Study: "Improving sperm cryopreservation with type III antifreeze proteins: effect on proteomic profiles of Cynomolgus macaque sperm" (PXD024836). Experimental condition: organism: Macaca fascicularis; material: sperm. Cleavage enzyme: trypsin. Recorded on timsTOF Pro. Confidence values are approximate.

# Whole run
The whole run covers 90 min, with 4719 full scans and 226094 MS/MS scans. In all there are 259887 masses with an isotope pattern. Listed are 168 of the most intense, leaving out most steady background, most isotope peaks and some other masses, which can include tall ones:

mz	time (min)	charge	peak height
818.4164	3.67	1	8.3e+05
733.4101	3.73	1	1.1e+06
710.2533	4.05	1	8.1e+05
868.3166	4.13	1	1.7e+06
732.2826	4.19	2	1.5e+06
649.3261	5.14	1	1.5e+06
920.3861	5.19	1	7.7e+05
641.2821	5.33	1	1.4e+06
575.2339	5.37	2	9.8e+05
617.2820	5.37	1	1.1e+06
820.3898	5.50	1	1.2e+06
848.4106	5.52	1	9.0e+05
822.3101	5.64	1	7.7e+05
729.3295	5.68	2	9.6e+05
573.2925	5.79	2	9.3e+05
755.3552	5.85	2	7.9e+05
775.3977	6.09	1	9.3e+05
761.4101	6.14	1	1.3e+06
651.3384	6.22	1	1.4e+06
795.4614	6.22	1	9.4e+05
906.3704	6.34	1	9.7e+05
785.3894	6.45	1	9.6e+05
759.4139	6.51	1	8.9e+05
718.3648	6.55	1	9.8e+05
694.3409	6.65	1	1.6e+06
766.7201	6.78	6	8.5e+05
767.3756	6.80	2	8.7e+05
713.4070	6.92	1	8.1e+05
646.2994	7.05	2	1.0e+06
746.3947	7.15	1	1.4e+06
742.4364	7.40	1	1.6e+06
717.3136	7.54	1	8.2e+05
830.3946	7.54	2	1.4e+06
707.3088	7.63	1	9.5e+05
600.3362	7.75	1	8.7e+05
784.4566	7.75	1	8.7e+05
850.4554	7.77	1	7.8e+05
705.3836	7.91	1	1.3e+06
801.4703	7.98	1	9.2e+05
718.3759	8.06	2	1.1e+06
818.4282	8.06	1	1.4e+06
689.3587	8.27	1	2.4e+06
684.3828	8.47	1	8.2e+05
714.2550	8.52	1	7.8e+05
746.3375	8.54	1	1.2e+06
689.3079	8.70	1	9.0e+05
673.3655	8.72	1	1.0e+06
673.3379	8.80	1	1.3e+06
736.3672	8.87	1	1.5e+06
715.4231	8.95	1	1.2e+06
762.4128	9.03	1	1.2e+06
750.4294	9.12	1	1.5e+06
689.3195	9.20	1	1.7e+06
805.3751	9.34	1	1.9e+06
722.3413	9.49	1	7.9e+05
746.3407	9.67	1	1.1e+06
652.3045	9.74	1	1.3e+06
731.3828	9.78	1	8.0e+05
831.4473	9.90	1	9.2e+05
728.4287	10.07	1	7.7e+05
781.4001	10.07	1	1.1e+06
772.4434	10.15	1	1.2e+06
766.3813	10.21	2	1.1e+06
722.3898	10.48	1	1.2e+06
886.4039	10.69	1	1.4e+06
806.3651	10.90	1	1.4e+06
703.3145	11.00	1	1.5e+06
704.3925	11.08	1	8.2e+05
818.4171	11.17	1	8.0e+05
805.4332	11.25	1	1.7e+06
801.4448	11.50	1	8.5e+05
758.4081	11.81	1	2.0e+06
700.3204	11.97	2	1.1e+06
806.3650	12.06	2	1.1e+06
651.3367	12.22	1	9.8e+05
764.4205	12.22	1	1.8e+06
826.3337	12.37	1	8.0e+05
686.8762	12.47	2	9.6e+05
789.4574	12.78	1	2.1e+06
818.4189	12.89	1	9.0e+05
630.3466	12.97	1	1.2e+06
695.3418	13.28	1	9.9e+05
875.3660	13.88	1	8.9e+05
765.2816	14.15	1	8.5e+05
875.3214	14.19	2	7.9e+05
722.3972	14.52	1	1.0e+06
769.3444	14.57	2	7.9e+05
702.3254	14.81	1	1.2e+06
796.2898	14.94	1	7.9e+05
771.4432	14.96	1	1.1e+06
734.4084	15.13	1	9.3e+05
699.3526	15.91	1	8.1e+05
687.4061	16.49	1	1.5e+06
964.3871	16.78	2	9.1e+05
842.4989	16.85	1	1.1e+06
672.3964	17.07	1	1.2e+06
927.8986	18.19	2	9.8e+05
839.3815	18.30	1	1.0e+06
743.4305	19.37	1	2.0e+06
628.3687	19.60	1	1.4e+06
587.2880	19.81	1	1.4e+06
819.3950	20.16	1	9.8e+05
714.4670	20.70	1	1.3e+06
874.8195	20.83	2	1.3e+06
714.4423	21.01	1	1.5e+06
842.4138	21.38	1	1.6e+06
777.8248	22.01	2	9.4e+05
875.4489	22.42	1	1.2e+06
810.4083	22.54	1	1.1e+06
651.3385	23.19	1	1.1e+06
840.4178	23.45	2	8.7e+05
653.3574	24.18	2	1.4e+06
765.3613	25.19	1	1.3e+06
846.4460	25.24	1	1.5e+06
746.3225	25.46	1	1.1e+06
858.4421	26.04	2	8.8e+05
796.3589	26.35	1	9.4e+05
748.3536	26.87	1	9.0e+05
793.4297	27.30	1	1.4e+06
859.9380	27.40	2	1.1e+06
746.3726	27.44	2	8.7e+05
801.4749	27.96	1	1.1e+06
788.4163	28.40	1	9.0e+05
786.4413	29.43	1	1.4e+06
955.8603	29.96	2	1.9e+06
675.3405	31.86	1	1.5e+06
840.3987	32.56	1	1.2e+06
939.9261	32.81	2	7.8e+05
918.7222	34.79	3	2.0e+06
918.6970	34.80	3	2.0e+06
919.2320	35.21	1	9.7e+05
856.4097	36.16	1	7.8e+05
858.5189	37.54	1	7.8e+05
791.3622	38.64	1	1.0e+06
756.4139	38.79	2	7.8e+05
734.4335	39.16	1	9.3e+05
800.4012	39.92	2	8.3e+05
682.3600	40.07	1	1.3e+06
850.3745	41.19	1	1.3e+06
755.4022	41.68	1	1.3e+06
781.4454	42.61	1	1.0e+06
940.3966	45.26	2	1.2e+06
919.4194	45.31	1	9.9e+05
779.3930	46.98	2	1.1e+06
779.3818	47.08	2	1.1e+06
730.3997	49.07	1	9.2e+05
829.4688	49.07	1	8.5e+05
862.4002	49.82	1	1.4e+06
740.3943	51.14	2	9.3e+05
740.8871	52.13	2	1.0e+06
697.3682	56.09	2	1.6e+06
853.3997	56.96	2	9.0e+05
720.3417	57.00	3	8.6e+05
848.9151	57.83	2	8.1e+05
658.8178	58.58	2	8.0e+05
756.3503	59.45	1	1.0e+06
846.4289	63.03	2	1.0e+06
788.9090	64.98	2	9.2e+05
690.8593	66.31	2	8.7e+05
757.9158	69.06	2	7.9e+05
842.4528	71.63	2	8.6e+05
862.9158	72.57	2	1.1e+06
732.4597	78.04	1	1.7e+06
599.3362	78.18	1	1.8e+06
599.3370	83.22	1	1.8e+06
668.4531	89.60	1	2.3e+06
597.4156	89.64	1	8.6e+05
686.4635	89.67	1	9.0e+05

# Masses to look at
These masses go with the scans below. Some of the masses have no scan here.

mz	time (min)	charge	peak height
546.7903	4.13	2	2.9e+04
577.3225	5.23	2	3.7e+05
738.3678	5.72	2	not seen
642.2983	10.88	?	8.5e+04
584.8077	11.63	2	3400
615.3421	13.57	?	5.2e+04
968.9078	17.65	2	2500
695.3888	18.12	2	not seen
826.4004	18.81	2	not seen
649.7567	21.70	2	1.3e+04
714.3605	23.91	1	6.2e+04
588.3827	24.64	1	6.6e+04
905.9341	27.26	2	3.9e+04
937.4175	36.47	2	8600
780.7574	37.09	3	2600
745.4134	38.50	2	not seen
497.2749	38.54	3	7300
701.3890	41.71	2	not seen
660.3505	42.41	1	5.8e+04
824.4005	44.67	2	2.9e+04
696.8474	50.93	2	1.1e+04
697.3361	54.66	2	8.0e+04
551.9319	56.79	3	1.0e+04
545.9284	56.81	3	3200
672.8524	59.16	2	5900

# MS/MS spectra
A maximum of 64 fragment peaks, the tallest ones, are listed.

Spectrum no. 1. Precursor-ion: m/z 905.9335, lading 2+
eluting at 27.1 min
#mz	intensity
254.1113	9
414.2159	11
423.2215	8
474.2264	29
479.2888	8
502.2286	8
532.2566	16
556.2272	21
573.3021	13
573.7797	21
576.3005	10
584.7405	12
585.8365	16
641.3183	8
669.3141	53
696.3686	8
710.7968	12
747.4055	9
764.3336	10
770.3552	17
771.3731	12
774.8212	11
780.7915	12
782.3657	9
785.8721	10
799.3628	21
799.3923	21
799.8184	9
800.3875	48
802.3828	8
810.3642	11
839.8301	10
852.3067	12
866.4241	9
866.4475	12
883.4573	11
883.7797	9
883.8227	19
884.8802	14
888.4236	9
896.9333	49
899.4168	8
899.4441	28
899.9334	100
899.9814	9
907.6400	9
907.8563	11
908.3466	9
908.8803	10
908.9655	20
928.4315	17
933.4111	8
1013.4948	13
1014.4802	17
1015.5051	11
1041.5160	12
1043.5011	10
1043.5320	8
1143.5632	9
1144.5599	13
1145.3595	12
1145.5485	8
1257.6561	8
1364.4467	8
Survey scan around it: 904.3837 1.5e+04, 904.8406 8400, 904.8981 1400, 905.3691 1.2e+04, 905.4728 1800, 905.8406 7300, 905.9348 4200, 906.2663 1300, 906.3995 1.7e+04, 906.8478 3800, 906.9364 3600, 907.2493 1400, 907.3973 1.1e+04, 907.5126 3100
Interpretation: HTSTELTIEPEVPSDR
Estimated confidence: 90%
Close rivals: -
What each peak is:
b6	669.3141
p-H2O^2	896.9333
y4	474.2264
y7	799.3923
b5	556.2272
b7	770.3552
y8	928.4315
y5	573.3021
y9	1041.5160
b8	883.4573
y7-NH3	782.3657
int PEVP	423.2215
a6	641.3183

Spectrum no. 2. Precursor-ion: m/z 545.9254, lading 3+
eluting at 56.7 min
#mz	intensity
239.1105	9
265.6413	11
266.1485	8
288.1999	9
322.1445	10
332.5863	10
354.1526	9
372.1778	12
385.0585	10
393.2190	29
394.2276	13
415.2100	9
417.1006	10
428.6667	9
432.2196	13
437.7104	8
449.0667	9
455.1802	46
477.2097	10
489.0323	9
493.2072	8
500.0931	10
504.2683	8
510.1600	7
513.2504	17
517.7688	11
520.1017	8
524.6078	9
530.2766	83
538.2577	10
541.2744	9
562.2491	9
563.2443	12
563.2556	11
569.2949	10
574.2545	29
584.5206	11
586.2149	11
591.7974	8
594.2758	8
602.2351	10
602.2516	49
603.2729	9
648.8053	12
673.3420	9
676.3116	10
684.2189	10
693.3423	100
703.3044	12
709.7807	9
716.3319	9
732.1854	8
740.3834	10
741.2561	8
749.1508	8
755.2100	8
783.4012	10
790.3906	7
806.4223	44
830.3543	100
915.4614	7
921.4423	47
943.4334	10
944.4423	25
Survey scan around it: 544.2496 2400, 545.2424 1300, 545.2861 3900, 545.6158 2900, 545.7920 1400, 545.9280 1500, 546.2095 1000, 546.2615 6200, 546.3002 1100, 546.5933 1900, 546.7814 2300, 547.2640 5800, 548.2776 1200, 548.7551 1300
Interpretation: QQT[-18.0106]DFLDIYHAFR
Estimated confidence: 80%
Close rivals: -
What each peak is:
b7	830.3543
y5	693.3423
y4	530.2766
b5	602.2516
y7	921.4423
b4	455.1802
y6	806.4223
y3	393.2190
a5	574.2545
y4-NH3	513.2504
b11-H2O^2	648.8053
y4^2	265.6413
y8^2	517.7688
y5-NH3	676.3116
b3-H2O	322.1445
b8	943.4334
b2-H2O	239.1105

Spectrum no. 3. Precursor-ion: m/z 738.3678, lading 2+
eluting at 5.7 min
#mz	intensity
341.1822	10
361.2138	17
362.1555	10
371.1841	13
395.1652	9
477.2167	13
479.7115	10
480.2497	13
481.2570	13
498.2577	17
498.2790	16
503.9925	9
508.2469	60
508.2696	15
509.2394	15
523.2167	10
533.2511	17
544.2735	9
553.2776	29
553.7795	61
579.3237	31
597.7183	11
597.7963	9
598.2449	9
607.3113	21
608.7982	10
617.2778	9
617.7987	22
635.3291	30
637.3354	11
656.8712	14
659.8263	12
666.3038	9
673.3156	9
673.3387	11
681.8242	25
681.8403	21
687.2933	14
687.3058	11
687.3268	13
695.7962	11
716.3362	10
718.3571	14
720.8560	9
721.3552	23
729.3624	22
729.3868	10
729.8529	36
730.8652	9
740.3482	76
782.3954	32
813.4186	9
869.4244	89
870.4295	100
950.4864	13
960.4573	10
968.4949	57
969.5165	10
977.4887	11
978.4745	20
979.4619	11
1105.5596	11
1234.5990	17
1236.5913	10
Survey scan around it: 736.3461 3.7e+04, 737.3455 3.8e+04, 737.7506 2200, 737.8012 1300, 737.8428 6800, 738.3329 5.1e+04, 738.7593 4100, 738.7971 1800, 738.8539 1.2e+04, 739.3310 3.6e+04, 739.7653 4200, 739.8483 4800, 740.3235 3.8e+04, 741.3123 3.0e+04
Interpretation: LQEHVSFHHSVR
Estimated confidence: 99%
Close rivals: -
What each peak is:
y7	869.4244
b4	508.2469
y8	968.4949
p-NH3^2	729.8529
y6	782.3954
y5	635.3291
y9^2	553.2776
y10^2	617.7987
p-H2O^2	729.3624
y11^2	681.8403
b5	607.3113
b8	978.4745
y3	361.2138
y10	1234.5990
y4	498.2790
y8-H2O	950.4864
b3	371.1841
a4	480.2497
y9	1105.5596
y10-H2O^2	608.7982
int HHS	362.1555
b8-H2O	960.4573
int QEH	395.1652
y11-NH3^2	673.3156
y9-H2O^2	544.2735

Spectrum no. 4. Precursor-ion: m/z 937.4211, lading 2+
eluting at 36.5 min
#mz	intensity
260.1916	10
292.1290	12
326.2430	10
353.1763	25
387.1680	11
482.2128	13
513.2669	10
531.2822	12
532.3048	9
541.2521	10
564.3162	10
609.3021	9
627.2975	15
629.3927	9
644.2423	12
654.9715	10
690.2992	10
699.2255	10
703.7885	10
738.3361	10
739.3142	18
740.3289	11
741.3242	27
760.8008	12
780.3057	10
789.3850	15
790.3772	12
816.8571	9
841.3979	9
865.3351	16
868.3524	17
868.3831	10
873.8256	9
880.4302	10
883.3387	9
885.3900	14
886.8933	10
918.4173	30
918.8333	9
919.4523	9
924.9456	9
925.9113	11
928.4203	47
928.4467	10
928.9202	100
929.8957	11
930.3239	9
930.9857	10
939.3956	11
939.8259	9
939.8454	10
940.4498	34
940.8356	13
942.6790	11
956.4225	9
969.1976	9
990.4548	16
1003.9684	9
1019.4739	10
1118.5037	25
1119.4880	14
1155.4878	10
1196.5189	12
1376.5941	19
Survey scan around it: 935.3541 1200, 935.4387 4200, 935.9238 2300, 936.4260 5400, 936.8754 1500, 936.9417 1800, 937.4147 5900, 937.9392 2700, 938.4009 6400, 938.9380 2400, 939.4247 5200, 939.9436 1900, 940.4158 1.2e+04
Interpretation: QLQEQEEAEEEGWLR
Estimated confidence: 90%
Close rivals: -
What each peak is:
p-NH3^2	928.9202
p-H2O^2	928.4203
y7	918.4173
y9	1118.5037
b3-NH3	353.1763
b6-NH3	739.3142
b7-NH3	868.3524
y6	789.3850
b5	627.2975
b7	885.3900
b4-NH3	482.2128
b10-H2O	1196.5189
b8-NH3	939.3956
b6-H2O	738.3361
b5-H2O	609.3021
b8	956.4225
y13^2	816.8571

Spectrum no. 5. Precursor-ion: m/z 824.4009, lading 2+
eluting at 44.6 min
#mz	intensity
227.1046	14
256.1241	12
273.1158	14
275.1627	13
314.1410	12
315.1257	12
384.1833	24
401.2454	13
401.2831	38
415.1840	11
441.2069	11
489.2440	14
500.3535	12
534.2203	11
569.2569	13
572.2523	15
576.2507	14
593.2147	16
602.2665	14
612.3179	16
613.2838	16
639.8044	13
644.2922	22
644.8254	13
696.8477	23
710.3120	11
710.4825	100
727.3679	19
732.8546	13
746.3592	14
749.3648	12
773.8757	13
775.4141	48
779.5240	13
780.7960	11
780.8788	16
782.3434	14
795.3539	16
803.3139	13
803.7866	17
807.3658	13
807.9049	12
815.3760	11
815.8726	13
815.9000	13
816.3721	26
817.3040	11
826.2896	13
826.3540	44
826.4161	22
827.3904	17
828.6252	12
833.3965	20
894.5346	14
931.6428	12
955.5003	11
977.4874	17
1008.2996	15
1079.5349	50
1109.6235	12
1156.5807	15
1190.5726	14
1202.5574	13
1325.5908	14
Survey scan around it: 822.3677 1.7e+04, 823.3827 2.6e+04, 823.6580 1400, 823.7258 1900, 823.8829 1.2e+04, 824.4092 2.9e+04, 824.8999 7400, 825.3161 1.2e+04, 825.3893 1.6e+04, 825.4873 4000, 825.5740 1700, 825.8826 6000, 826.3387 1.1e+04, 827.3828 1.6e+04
Interpretation: SPAQGQSDS[+79.9663]PIVLLR
Estimated confidence: 95%
Close rivals: -
What each peak is:
y6	710.4825
y9	1079.5349
p-H3PO4^2	775.4141
y3	401.2831
b4	384.1833
y12^2	696.8477
y14^2	780.8788
y8-H3PO4	894.5346
int GQS	273.1158
y10-NH3	1190.5726
y7-H3PO4	779.5240
b6	569.2569
p-NH3^2	815.9000
int QGQ	314.1410
b3	256.1241
y4	500.3535
y10-H3PO4	1109.6235
b5	441.2069

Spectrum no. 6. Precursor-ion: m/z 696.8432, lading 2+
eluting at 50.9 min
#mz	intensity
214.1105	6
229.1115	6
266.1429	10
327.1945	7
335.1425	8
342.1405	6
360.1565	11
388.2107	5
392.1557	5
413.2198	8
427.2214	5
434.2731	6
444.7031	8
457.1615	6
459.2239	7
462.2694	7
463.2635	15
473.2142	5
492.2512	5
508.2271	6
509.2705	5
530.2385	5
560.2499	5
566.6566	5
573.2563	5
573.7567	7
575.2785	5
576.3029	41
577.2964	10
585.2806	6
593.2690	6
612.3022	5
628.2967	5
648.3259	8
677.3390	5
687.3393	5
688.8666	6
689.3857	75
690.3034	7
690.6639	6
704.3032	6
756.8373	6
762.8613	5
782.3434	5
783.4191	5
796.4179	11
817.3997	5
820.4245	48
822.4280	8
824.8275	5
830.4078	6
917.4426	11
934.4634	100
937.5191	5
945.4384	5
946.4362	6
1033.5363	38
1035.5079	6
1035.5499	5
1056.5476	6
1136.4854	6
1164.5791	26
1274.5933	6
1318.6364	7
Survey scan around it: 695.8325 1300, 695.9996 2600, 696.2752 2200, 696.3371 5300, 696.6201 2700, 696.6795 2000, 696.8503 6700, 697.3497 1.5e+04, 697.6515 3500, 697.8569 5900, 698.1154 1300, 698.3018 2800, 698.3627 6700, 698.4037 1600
Interpretation: EVMVNMLNSLSR
Estimated confidence: 99%
Close rivals: -
What each peak is:
y8	934.4634
y6	689.3857
y7	820.4245
y5	576.3029
y9	1033.5363
y10	1164.5791
b3	360.1565
y8-NH3	917.4426
y4	462.2694
b4	459.2239
b3-H2O	342.1405
b6	704.3032
int NMLN	473.2142
b5	573.2563
b7	817.3997

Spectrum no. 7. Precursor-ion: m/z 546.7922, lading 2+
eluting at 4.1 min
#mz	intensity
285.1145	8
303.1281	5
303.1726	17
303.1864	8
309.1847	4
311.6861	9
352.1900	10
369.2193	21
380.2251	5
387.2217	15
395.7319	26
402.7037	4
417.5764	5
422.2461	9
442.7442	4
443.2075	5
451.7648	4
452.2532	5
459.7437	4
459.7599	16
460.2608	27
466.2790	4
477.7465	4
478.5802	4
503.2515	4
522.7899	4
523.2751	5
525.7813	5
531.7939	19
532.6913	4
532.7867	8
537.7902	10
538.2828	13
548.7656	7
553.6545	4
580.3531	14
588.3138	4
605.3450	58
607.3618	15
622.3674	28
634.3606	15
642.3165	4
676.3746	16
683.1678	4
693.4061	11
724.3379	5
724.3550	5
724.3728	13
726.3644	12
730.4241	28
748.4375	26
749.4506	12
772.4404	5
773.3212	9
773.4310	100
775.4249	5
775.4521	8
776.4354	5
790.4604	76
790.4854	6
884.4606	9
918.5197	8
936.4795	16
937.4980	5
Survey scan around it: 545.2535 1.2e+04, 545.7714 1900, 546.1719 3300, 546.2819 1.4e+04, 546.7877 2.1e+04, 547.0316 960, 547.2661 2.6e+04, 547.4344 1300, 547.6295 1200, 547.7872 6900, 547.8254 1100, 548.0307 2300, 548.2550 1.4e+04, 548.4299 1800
Interpretation: SSQPAPRPPR
Estimated confidence: 99%
Close rivals: -
What each peak is:
y7-NH3	773.4310
y7	790.4604
y5-NH3	605.3450
y5	622.3674
y7^2	395.7319
y3	369.2193
y5-NH3^2	303.1726
y8^2	459.7599
y6-NH3	676.3746
y7-NH3^2	387.2217
p-NH3^2	538.2828
b7	724.3728
y6	693.4061
p-H2O^2	537.7902
y3-NH3	352.1900
int PAPR	422.2461
y5^2	311.6861
b3-H2O	285.1145
y8	918.5197
b3	303.1281
b8-NH3^2	402.7037
b9^2	459.7437

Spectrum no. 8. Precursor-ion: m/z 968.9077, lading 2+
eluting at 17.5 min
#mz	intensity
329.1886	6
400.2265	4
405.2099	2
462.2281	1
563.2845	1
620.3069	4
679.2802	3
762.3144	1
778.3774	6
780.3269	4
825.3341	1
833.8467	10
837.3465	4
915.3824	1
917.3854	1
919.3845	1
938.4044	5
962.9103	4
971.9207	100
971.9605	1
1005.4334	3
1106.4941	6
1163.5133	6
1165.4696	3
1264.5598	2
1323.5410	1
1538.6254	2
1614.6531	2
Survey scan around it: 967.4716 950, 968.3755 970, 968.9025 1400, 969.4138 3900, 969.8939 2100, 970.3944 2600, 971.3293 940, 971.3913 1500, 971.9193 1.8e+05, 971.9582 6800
Interpretation: VDC[+57.0215]GYPQVTPEQC[+57.0215]NNR
Estimated confidence: 60%
Close rivals: -
What each peak is:
b8	919.3845
y7	917.3854

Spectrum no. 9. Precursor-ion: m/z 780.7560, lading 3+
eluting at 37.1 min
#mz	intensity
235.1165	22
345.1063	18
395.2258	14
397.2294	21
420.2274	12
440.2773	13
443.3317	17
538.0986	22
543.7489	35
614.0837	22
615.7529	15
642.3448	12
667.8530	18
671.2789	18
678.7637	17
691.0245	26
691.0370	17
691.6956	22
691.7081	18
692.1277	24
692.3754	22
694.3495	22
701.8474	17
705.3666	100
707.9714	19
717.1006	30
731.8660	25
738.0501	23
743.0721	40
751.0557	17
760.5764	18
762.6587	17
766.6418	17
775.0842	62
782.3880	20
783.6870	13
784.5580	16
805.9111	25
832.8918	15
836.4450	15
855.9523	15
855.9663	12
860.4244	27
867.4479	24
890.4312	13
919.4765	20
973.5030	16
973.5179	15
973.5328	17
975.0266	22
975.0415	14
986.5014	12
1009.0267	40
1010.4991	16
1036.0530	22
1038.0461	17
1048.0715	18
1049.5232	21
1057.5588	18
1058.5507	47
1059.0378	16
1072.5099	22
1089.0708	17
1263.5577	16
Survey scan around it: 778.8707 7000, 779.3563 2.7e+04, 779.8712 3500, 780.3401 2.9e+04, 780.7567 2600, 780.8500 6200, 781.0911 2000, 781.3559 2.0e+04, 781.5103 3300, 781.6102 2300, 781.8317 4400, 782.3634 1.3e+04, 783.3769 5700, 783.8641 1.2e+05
Interpretation: LLPHK[+43.0058]VFEGNRPTNSIVFTK
Estimated confidence: 20%
Close rivals: LLPHKVFEGNRPTNSIVFTK[+43.0058] (5%)
What each peak is (first sequence):
y18^3	705.3666
p-NH3^3	775.0842
y17^2	1009.0267
y13^2	731.8660
b15^2	867.4479
b11^2	667.8530
y18^2	1057.5588
b19-NH3^2	1089.0708
b17^2	973.5328
b18-H2O^2	1038.0461
y3	395.2258

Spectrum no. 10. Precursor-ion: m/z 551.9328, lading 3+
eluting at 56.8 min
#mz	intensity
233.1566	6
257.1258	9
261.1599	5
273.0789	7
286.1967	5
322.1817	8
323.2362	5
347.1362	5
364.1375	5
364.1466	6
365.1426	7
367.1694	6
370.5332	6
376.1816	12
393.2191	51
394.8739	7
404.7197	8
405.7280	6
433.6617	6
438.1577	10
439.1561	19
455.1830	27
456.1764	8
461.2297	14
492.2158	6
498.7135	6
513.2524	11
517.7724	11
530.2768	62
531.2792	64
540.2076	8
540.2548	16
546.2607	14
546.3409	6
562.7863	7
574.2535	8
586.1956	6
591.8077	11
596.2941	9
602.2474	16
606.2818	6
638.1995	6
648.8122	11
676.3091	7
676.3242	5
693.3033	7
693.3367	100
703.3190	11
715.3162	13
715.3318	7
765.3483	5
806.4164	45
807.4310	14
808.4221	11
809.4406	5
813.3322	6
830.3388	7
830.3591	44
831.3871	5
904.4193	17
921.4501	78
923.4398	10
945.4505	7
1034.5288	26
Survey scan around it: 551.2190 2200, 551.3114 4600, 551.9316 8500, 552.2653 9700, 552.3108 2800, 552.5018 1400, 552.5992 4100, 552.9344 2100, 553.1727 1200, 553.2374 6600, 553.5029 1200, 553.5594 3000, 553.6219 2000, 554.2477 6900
Interpretation: QQTDFLDIYHAFR
Estimated confidence: 99%
Close rivals: -
What each peak is:
y5	693.3367
y7	921.4501
y4	530.2768
y3	393.2191
y6	806.4164
b7-H2O	830.3591
b4-H2O	455.1830
y8	1034.5288
y7-NH3	904.4193
b5-H2O	602.2474
y7^2	461.2297
p-NH3^3	546.2607
int DFL	376.1816
y10^2	648.8122
y8^2	517.7724
y4-NH3	513.2524
b2	257.1258
y2	322.1817
b4-NH3	456.1764
b6-H2O	715.3318
int TDF	364.1466
y5-NH3	676.3242

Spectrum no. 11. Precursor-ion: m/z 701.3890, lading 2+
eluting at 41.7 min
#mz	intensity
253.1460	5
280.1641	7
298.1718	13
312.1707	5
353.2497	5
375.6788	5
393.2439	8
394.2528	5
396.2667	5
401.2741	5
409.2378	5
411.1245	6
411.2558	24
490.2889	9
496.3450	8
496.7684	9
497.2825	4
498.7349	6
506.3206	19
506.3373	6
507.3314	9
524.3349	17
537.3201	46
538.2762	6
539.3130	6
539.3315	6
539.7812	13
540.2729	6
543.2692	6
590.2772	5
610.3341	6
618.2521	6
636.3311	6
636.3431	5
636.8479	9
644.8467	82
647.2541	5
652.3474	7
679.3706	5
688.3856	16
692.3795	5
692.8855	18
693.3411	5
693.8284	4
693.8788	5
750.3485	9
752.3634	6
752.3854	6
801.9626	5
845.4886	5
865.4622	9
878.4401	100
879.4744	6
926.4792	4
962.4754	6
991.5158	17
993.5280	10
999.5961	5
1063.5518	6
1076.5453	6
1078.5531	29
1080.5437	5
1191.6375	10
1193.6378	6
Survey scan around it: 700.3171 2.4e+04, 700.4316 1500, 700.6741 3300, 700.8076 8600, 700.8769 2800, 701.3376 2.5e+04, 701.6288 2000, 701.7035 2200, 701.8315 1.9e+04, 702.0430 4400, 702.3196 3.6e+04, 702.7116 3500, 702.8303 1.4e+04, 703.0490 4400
Interpretation: IPISLPEDHRPK
Estimated confidence: 99%
Close rivals: -
What each peak is:
y7	878.4401
y11^2	644.8467
y4	537.3201
y9	1078.5531
b4	411.2558
y8	991.5158
b5	524.3349
y9^2	539.7812
int PIS	298.1718
y10	1191.6375
b8	865.4622
b4-H2O	393.2439
a5	496.3450
int PIS-H2O	280.1641
y5	652.3474
y11-NH3^2	636.3311
p-H2O^2	692.3795

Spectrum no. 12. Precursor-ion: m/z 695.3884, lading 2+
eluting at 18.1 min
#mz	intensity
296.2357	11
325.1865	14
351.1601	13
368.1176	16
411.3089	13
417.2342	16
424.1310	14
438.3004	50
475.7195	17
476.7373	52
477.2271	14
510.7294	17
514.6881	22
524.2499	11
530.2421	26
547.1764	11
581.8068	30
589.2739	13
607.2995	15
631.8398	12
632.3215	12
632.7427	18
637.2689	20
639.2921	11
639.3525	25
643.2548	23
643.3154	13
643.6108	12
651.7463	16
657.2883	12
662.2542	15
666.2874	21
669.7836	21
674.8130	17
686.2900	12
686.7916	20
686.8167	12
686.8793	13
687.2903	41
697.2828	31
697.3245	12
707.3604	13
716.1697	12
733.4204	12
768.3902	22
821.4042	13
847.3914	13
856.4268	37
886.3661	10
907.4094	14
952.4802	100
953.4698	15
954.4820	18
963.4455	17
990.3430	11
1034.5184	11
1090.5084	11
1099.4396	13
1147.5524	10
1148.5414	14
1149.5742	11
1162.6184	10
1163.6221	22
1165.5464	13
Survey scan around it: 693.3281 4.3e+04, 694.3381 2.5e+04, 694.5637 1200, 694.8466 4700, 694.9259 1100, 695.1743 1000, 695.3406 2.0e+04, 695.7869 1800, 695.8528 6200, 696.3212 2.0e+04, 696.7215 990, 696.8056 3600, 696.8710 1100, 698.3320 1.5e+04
Interpretation: KVPLPSEPVNPGR
Estimated confidence: 90%
Close rivals: -
What each peak is:
y9	952.4802
y9^2	476.7373
b4	438.3004
y11^2	581.8068
y6	639.3525
y7	768.3902
p-NH3^2	686.8793
b7-H2O	733.4204
y11	1162.6184

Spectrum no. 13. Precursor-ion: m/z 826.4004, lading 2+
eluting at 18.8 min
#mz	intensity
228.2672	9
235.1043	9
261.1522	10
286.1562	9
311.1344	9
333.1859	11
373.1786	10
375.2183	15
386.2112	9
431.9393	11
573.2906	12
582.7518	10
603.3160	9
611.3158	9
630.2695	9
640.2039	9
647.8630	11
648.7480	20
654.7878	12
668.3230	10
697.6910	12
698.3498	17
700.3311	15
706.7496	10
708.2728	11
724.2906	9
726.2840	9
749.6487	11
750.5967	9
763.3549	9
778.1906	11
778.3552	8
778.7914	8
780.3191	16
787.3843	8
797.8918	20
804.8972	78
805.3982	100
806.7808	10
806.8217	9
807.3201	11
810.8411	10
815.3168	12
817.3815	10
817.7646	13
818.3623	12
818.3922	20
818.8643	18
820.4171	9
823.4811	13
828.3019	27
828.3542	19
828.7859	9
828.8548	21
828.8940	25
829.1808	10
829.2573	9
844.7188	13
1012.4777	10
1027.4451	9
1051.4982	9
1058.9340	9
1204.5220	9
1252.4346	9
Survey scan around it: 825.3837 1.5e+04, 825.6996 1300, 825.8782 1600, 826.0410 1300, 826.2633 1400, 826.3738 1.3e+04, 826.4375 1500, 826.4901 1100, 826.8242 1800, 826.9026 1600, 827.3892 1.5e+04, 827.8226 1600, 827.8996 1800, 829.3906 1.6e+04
Interpretation: unknown

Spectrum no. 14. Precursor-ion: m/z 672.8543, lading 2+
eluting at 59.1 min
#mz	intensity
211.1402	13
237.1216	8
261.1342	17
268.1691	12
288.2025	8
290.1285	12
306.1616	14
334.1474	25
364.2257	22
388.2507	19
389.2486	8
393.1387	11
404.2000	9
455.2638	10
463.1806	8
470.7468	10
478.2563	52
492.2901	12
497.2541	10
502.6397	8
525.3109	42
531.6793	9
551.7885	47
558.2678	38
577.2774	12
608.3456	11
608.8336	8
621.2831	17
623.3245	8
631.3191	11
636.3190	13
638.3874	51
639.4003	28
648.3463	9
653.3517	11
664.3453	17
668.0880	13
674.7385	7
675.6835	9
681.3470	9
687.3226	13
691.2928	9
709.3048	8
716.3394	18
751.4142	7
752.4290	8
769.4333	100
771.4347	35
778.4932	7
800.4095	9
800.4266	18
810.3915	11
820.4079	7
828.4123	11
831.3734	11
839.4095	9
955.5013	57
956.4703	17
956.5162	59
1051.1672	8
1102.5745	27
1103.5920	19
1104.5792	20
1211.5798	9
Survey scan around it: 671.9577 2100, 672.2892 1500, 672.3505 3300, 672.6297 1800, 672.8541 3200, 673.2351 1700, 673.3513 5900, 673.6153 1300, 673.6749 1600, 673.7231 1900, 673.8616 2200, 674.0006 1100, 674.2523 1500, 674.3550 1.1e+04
Interpretation: ELFWMLHLQK
Estimated confidence: 99%
Close rivals: -
What each peak is:
y6	769.4333
y7	955.5013
y7^2	478.2563
y5	638.3874
y8^2	551.7885
y4	525.3109
b4-H2O	558.2678
y8	1102.5745
y3	388.2507
p-NH3^2	664.3453
int LHLQ	492.2901
y9^2	608.3456
b6	820.4079

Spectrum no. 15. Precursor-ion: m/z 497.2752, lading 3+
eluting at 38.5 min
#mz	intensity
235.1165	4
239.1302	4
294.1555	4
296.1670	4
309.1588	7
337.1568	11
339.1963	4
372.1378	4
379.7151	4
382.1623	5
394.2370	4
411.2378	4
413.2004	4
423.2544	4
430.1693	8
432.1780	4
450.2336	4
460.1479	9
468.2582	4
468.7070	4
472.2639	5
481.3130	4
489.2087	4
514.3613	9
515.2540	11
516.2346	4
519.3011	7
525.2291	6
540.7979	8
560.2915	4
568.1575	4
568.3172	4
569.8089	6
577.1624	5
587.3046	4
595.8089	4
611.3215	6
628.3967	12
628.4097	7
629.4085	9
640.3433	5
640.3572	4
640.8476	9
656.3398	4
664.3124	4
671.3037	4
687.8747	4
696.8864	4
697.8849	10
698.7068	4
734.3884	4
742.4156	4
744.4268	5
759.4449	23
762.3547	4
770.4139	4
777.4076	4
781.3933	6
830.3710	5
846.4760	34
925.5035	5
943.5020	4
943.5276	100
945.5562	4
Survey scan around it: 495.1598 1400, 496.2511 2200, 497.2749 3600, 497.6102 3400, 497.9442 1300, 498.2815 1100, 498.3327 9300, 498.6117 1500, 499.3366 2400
Interpretation: PIAAGHPSMNLLLR
Estimated confidence: 99%
Close rivals: -
What each peak is:
y8	943.5276
y7	846.4760
y6	759.4449
int AAGH	337.1568
y4	514.3613
int PSMN	430.1693
y9^2	540.7979
y5	628.4097
y8-H2O	925.5035
y8^2	472.2639
y11-H2O^2	595.8089
int PSMNLL	656.3398
y13^2	696.8864
y13-H2O^2	687.8747
y6-NH3	742.4156
int HP	235.1165
y10-H2O^2	560.2915
y12^2	640.3572

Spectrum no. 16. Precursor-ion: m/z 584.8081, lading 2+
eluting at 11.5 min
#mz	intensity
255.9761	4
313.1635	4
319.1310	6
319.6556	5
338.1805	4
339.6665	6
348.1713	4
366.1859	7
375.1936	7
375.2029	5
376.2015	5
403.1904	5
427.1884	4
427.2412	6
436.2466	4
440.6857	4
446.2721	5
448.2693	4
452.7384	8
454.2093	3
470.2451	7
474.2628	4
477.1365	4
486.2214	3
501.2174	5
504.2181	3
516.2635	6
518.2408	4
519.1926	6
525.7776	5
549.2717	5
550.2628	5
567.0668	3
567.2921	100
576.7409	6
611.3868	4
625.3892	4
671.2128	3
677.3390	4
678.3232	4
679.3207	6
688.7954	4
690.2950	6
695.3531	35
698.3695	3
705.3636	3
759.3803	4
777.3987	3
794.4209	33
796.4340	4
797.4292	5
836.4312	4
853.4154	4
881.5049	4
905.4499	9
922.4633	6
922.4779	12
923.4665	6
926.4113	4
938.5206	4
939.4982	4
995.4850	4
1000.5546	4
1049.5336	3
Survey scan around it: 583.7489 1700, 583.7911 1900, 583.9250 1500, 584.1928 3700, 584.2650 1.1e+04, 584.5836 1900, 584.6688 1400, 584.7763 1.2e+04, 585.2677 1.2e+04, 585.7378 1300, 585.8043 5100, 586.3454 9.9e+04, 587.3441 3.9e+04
Interpretation: FVQVQPSHAR
Estimated confidence: 99%
Close rivals: -
What each peak is:
y5	567.2921
y6	695.3531
y7	794.4209
y8	922.4779
b8-H2O	905.4499
y8-H2O^2	452.7384
y3-NH3	366.1859
y4	470.2451
y6-NH3^2	339.6665
b8	923.4665
y5-NH3	550.2628
a4	446.2721
b3	375.2029
y6-NH3	678.3232
b4	474.2628
y6-H2O	677.3390
y7-NH3	777.3987

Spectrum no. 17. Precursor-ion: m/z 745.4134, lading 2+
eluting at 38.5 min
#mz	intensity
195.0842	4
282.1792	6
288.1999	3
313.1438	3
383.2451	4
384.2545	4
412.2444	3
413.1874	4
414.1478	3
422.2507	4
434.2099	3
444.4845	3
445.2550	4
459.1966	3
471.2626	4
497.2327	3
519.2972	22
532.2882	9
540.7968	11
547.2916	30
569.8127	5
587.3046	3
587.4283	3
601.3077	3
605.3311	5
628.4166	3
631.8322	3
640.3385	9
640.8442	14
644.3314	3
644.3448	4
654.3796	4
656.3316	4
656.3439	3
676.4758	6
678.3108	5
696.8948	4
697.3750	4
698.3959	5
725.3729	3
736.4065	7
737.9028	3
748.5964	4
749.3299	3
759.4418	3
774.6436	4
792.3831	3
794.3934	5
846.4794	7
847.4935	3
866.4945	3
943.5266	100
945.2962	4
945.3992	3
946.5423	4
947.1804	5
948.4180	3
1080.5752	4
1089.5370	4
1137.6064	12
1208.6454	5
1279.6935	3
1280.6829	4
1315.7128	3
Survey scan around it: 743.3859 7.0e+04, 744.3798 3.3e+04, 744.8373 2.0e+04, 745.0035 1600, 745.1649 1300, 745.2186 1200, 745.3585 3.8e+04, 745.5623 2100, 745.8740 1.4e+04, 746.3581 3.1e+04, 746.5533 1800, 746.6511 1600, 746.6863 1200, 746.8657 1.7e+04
The same neutral mass as scan 15, at another charge and at about the same time. Recurring here: scan 15's y5, y6, y7, y8, y9^2 and y13^2.
Interpretation: PIAAGHPSMNLLLR
Estimated confidence: 99%
Close rivals: -
What each peak is:
y8	943.5266
b6	547.2916
a6	519.2972
y12^2 M+1	640.8442
y10	1137.6064
y9^2	540.7968
y9-NH3^2	532.2882
y12^2	640.3385
y7	846.4794
p-H2O^2	736.4065
b3	282.1792
y11	1208.6454
b7	644.3448
y3-NH3	384.2545
int GH	195.0842
y9	1080.5752
b11	1089.5370
y13^2	696.8948
y12	1279.6935
y5	628.4166
b13	1315.7128
y6	759.4418
y12-NH3^2	631.8322
y2	288.1999

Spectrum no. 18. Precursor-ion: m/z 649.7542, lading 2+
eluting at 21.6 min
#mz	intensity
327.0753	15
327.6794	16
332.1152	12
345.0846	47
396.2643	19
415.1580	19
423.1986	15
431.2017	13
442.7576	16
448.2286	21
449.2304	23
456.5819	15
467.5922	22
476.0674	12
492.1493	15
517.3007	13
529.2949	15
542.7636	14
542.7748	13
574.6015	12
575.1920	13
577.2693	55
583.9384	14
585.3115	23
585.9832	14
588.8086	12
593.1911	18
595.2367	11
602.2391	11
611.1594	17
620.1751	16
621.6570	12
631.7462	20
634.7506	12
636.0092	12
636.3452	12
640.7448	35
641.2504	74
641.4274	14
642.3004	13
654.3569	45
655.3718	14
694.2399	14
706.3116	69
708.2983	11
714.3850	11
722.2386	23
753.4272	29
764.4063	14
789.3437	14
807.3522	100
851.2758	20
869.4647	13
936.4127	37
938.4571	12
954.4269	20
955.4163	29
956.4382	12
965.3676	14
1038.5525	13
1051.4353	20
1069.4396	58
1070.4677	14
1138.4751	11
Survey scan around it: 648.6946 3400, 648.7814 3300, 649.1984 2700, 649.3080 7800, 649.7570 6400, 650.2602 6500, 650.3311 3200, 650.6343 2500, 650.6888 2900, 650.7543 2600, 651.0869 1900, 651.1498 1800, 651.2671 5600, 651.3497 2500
Interpretation: C[+57.0215]S[-18.0106]DFTEEIC[+57.0215]R
Estimated confidence: 55%
Close rivals: C[+57.0215]SD[-18.0106]FTEEIC[+57.0215]R (30%)
What each peak is (first sequence):
y6	807.3522
p-NH3^2	641.2504
y5	706.3116
y8	1069.4396
y4	577.2693
b3	345.0846
y7-H2O	936.4127
p-H2O^2	640.7448
b6	722.2386
y3	448.2286
b7	851.2758
y8-H2O	1051.4353
y7	954.4269
b5	593.1911
b4	492.1493
b3-H2O	327.0753
a6	694.2399
y6-H2O	789.3437
y3-NH3	431.2017
b5-H2O	575.1920
y9	1138.4751

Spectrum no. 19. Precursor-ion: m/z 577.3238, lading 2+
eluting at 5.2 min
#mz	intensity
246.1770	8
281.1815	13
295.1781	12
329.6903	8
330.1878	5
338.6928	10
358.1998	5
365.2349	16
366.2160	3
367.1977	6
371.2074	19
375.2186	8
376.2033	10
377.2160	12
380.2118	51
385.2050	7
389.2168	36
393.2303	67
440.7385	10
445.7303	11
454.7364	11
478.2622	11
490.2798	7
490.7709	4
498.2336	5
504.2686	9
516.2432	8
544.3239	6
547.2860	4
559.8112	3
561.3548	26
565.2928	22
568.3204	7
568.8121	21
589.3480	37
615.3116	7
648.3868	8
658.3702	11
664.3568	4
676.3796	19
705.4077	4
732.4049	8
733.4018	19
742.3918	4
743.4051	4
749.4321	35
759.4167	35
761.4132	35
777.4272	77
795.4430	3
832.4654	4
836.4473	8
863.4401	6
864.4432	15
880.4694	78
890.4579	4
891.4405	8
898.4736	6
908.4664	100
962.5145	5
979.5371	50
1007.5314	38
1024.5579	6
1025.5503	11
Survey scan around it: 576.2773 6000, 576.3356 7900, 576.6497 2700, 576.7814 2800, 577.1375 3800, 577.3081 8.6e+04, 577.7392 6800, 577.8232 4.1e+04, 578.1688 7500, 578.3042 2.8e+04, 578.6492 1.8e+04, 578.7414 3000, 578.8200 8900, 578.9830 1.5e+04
Interpretation: RVHPVSTMVK
Estimated confidence: 99%
Close rivals: -
What each peak is:
b8	908.4664
a8	880.4694
b7	777.4272
b3	393.2303
b7-H2O^2	380.2118
a9	979.5371
b9	1007.5314
b5	589.3480
b7^2	389.2168
y7	761.4132
a7	749.4321
b7-H2O	759.4167
a5	561.3548
y5	565.2928
p-NH3^2	568.8121
b6	676.3796
a3	365.2349
b5^2	295.1781
y3	377.2160
b8^2	454.7364
b6-H2O	658.3702
b8-H2O^2	445.7303
y4	478.2622
b3-NH3	376.2033
b6^2	338.6928
b9^2	504.2686
b3-H2O	375.2186
b6-H2O^2	329.6903
y2	246.1770
int PVSTM	516.2432
a6	648.3868
b8-NH3	891.4405
b4	490.2798
int PVST	385.2050
p-H2O^2	568.3204
int PVSTMV	615.3116
y8	898.4736
y6	664.3568
b8-H2O	890.4579
y7-H2O	743.4051
y5-H2O	547.2860

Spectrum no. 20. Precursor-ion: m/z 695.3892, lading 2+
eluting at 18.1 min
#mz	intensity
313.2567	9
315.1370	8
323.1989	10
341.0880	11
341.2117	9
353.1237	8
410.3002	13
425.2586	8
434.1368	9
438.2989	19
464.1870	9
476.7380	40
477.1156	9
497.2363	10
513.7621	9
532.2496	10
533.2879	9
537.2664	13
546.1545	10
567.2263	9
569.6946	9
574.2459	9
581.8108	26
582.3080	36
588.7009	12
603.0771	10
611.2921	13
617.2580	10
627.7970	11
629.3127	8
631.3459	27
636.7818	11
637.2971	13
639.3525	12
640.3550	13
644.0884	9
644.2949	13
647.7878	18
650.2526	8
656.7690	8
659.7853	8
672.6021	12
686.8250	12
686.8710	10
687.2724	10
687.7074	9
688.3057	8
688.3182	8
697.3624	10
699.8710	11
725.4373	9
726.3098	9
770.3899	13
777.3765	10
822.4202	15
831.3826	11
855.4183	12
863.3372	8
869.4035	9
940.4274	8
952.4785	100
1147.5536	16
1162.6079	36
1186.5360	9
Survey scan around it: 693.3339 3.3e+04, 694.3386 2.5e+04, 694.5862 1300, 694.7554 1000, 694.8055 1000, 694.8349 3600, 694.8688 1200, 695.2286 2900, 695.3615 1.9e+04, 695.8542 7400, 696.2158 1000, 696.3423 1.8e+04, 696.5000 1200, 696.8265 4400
The same precursor as scan 12 and at about the same time. Recurring here: that scan's b4, y6, y9, y9^2, y11 and y11^2.
Interpretation: KVPLPSEPVNPGR
Estimated confidence: 99%
Close rivals: -
What each peak is:
y9	952.4785
y9^2	476.7380
y11	1162.6079
y11^2 M+1	582.3080
y12^2	631.3459
y11^2	581.8108
b4	438.2989
y8	855.4183
y6	639.3525
p-NH3^2	686.8710
y10^2	533.2879

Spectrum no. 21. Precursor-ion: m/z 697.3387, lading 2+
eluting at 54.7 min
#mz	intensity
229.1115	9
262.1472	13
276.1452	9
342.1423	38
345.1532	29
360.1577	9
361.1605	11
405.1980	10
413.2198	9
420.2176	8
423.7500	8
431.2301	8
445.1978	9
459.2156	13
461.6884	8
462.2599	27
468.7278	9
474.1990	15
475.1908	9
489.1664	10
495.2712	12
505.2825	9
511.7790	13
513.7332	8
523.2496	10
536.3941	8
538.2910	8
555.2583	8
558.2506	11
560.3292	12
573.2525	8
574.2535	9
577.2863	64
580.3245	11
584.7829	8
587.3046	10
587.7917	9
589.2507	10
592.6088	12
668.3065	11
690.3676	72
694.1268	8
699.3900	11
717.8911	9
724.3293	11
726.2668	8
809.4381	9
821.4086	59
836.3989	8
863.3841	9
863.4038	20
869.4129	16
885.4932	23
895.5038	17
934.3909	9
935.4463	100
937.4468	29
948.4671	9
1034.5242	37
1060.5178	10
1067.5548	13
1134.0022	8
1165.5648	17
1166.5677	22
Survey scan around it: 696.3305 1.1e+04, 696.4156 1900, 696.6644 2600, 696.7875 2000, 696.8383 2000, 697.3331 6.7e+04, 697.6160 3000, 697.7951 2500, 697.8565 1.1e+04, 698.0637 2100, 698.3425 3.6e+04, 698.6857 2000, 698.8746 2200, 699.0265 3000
Against scan 6, this peptide measures about 0.99 Da heavier. Recurring here: scan 6's b3, b4 and y4. Moved by the same mass: that scan's y5 to 577.2863, y6 to 690.3676, y7 to 821.4086, y8 to 935.4463, y9 to 1034.5242.
Interpretation: EVMVNMLN[+0.9840]SLSR
Estimated confidence: 99%
Close rivals: -
What each peak is:
y8	935.4463
y6	690.3676
y5	577.2863
y7	821.4086
b3-H2O	342.1423
y9	1034.5242
int MVN	345.1532
y4	462.2599
y10 M+1	1166.5677
y10	1165.5648
int NMLN[+0.9840]	474.1990
y2	262.1472
b4	459.2156
b2	229.1115
b3	360.1577
b5-H2O	555.2583

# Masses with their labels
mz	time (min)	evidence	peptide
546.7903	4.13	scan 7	SSQPAPRPPR
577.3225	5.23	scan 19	RVHPVSTMVK
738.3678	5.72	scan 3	LQEHVSFHHSVR
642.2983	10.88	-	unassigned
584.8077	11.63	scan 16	FVQVQPSHAR
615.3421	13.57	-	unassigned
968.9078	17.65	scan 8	VDC[+57.0215]GYPQVTPEQC[+57.0215]NNR (uncertain)
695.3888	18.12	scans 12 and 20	KVPLPSEPVNPGR
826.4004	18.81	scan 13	unassigned
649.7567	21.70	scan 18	C[+57.0215]S[-18.0106]DFTEEIC[+57.0215]R (site uncertain)
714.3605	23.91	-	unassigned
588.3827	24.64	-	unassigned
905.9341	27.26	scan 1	HTSTELTIEPEVPSDR
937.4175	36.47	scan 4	QLQEQEEAEEEGWLR
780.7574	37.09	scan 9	LLPHK[+43.0058]VFEGNRPTNSIVFTK (only a guess)
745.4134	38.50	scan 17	PIAAGHPSMNLLLR
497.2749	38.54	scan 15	PIAAGHPSMNLLLR
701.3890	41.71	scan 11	IPISLPEDHRPK
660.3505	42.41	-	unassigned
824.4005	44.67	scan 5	SPAQGQSDS[+79.9663]PIVLLR
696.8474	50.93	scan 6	EVMVNMLNSLSR
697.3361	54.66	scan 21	EVMVNMLN[+0.9840]SLSR
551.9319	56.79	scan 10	QQTDFLDIYHAFR
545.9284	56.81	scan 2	QQT[-18.0106]DFLDIYHAFR (uncertain)
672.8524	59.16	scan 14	ELFWMLHLQK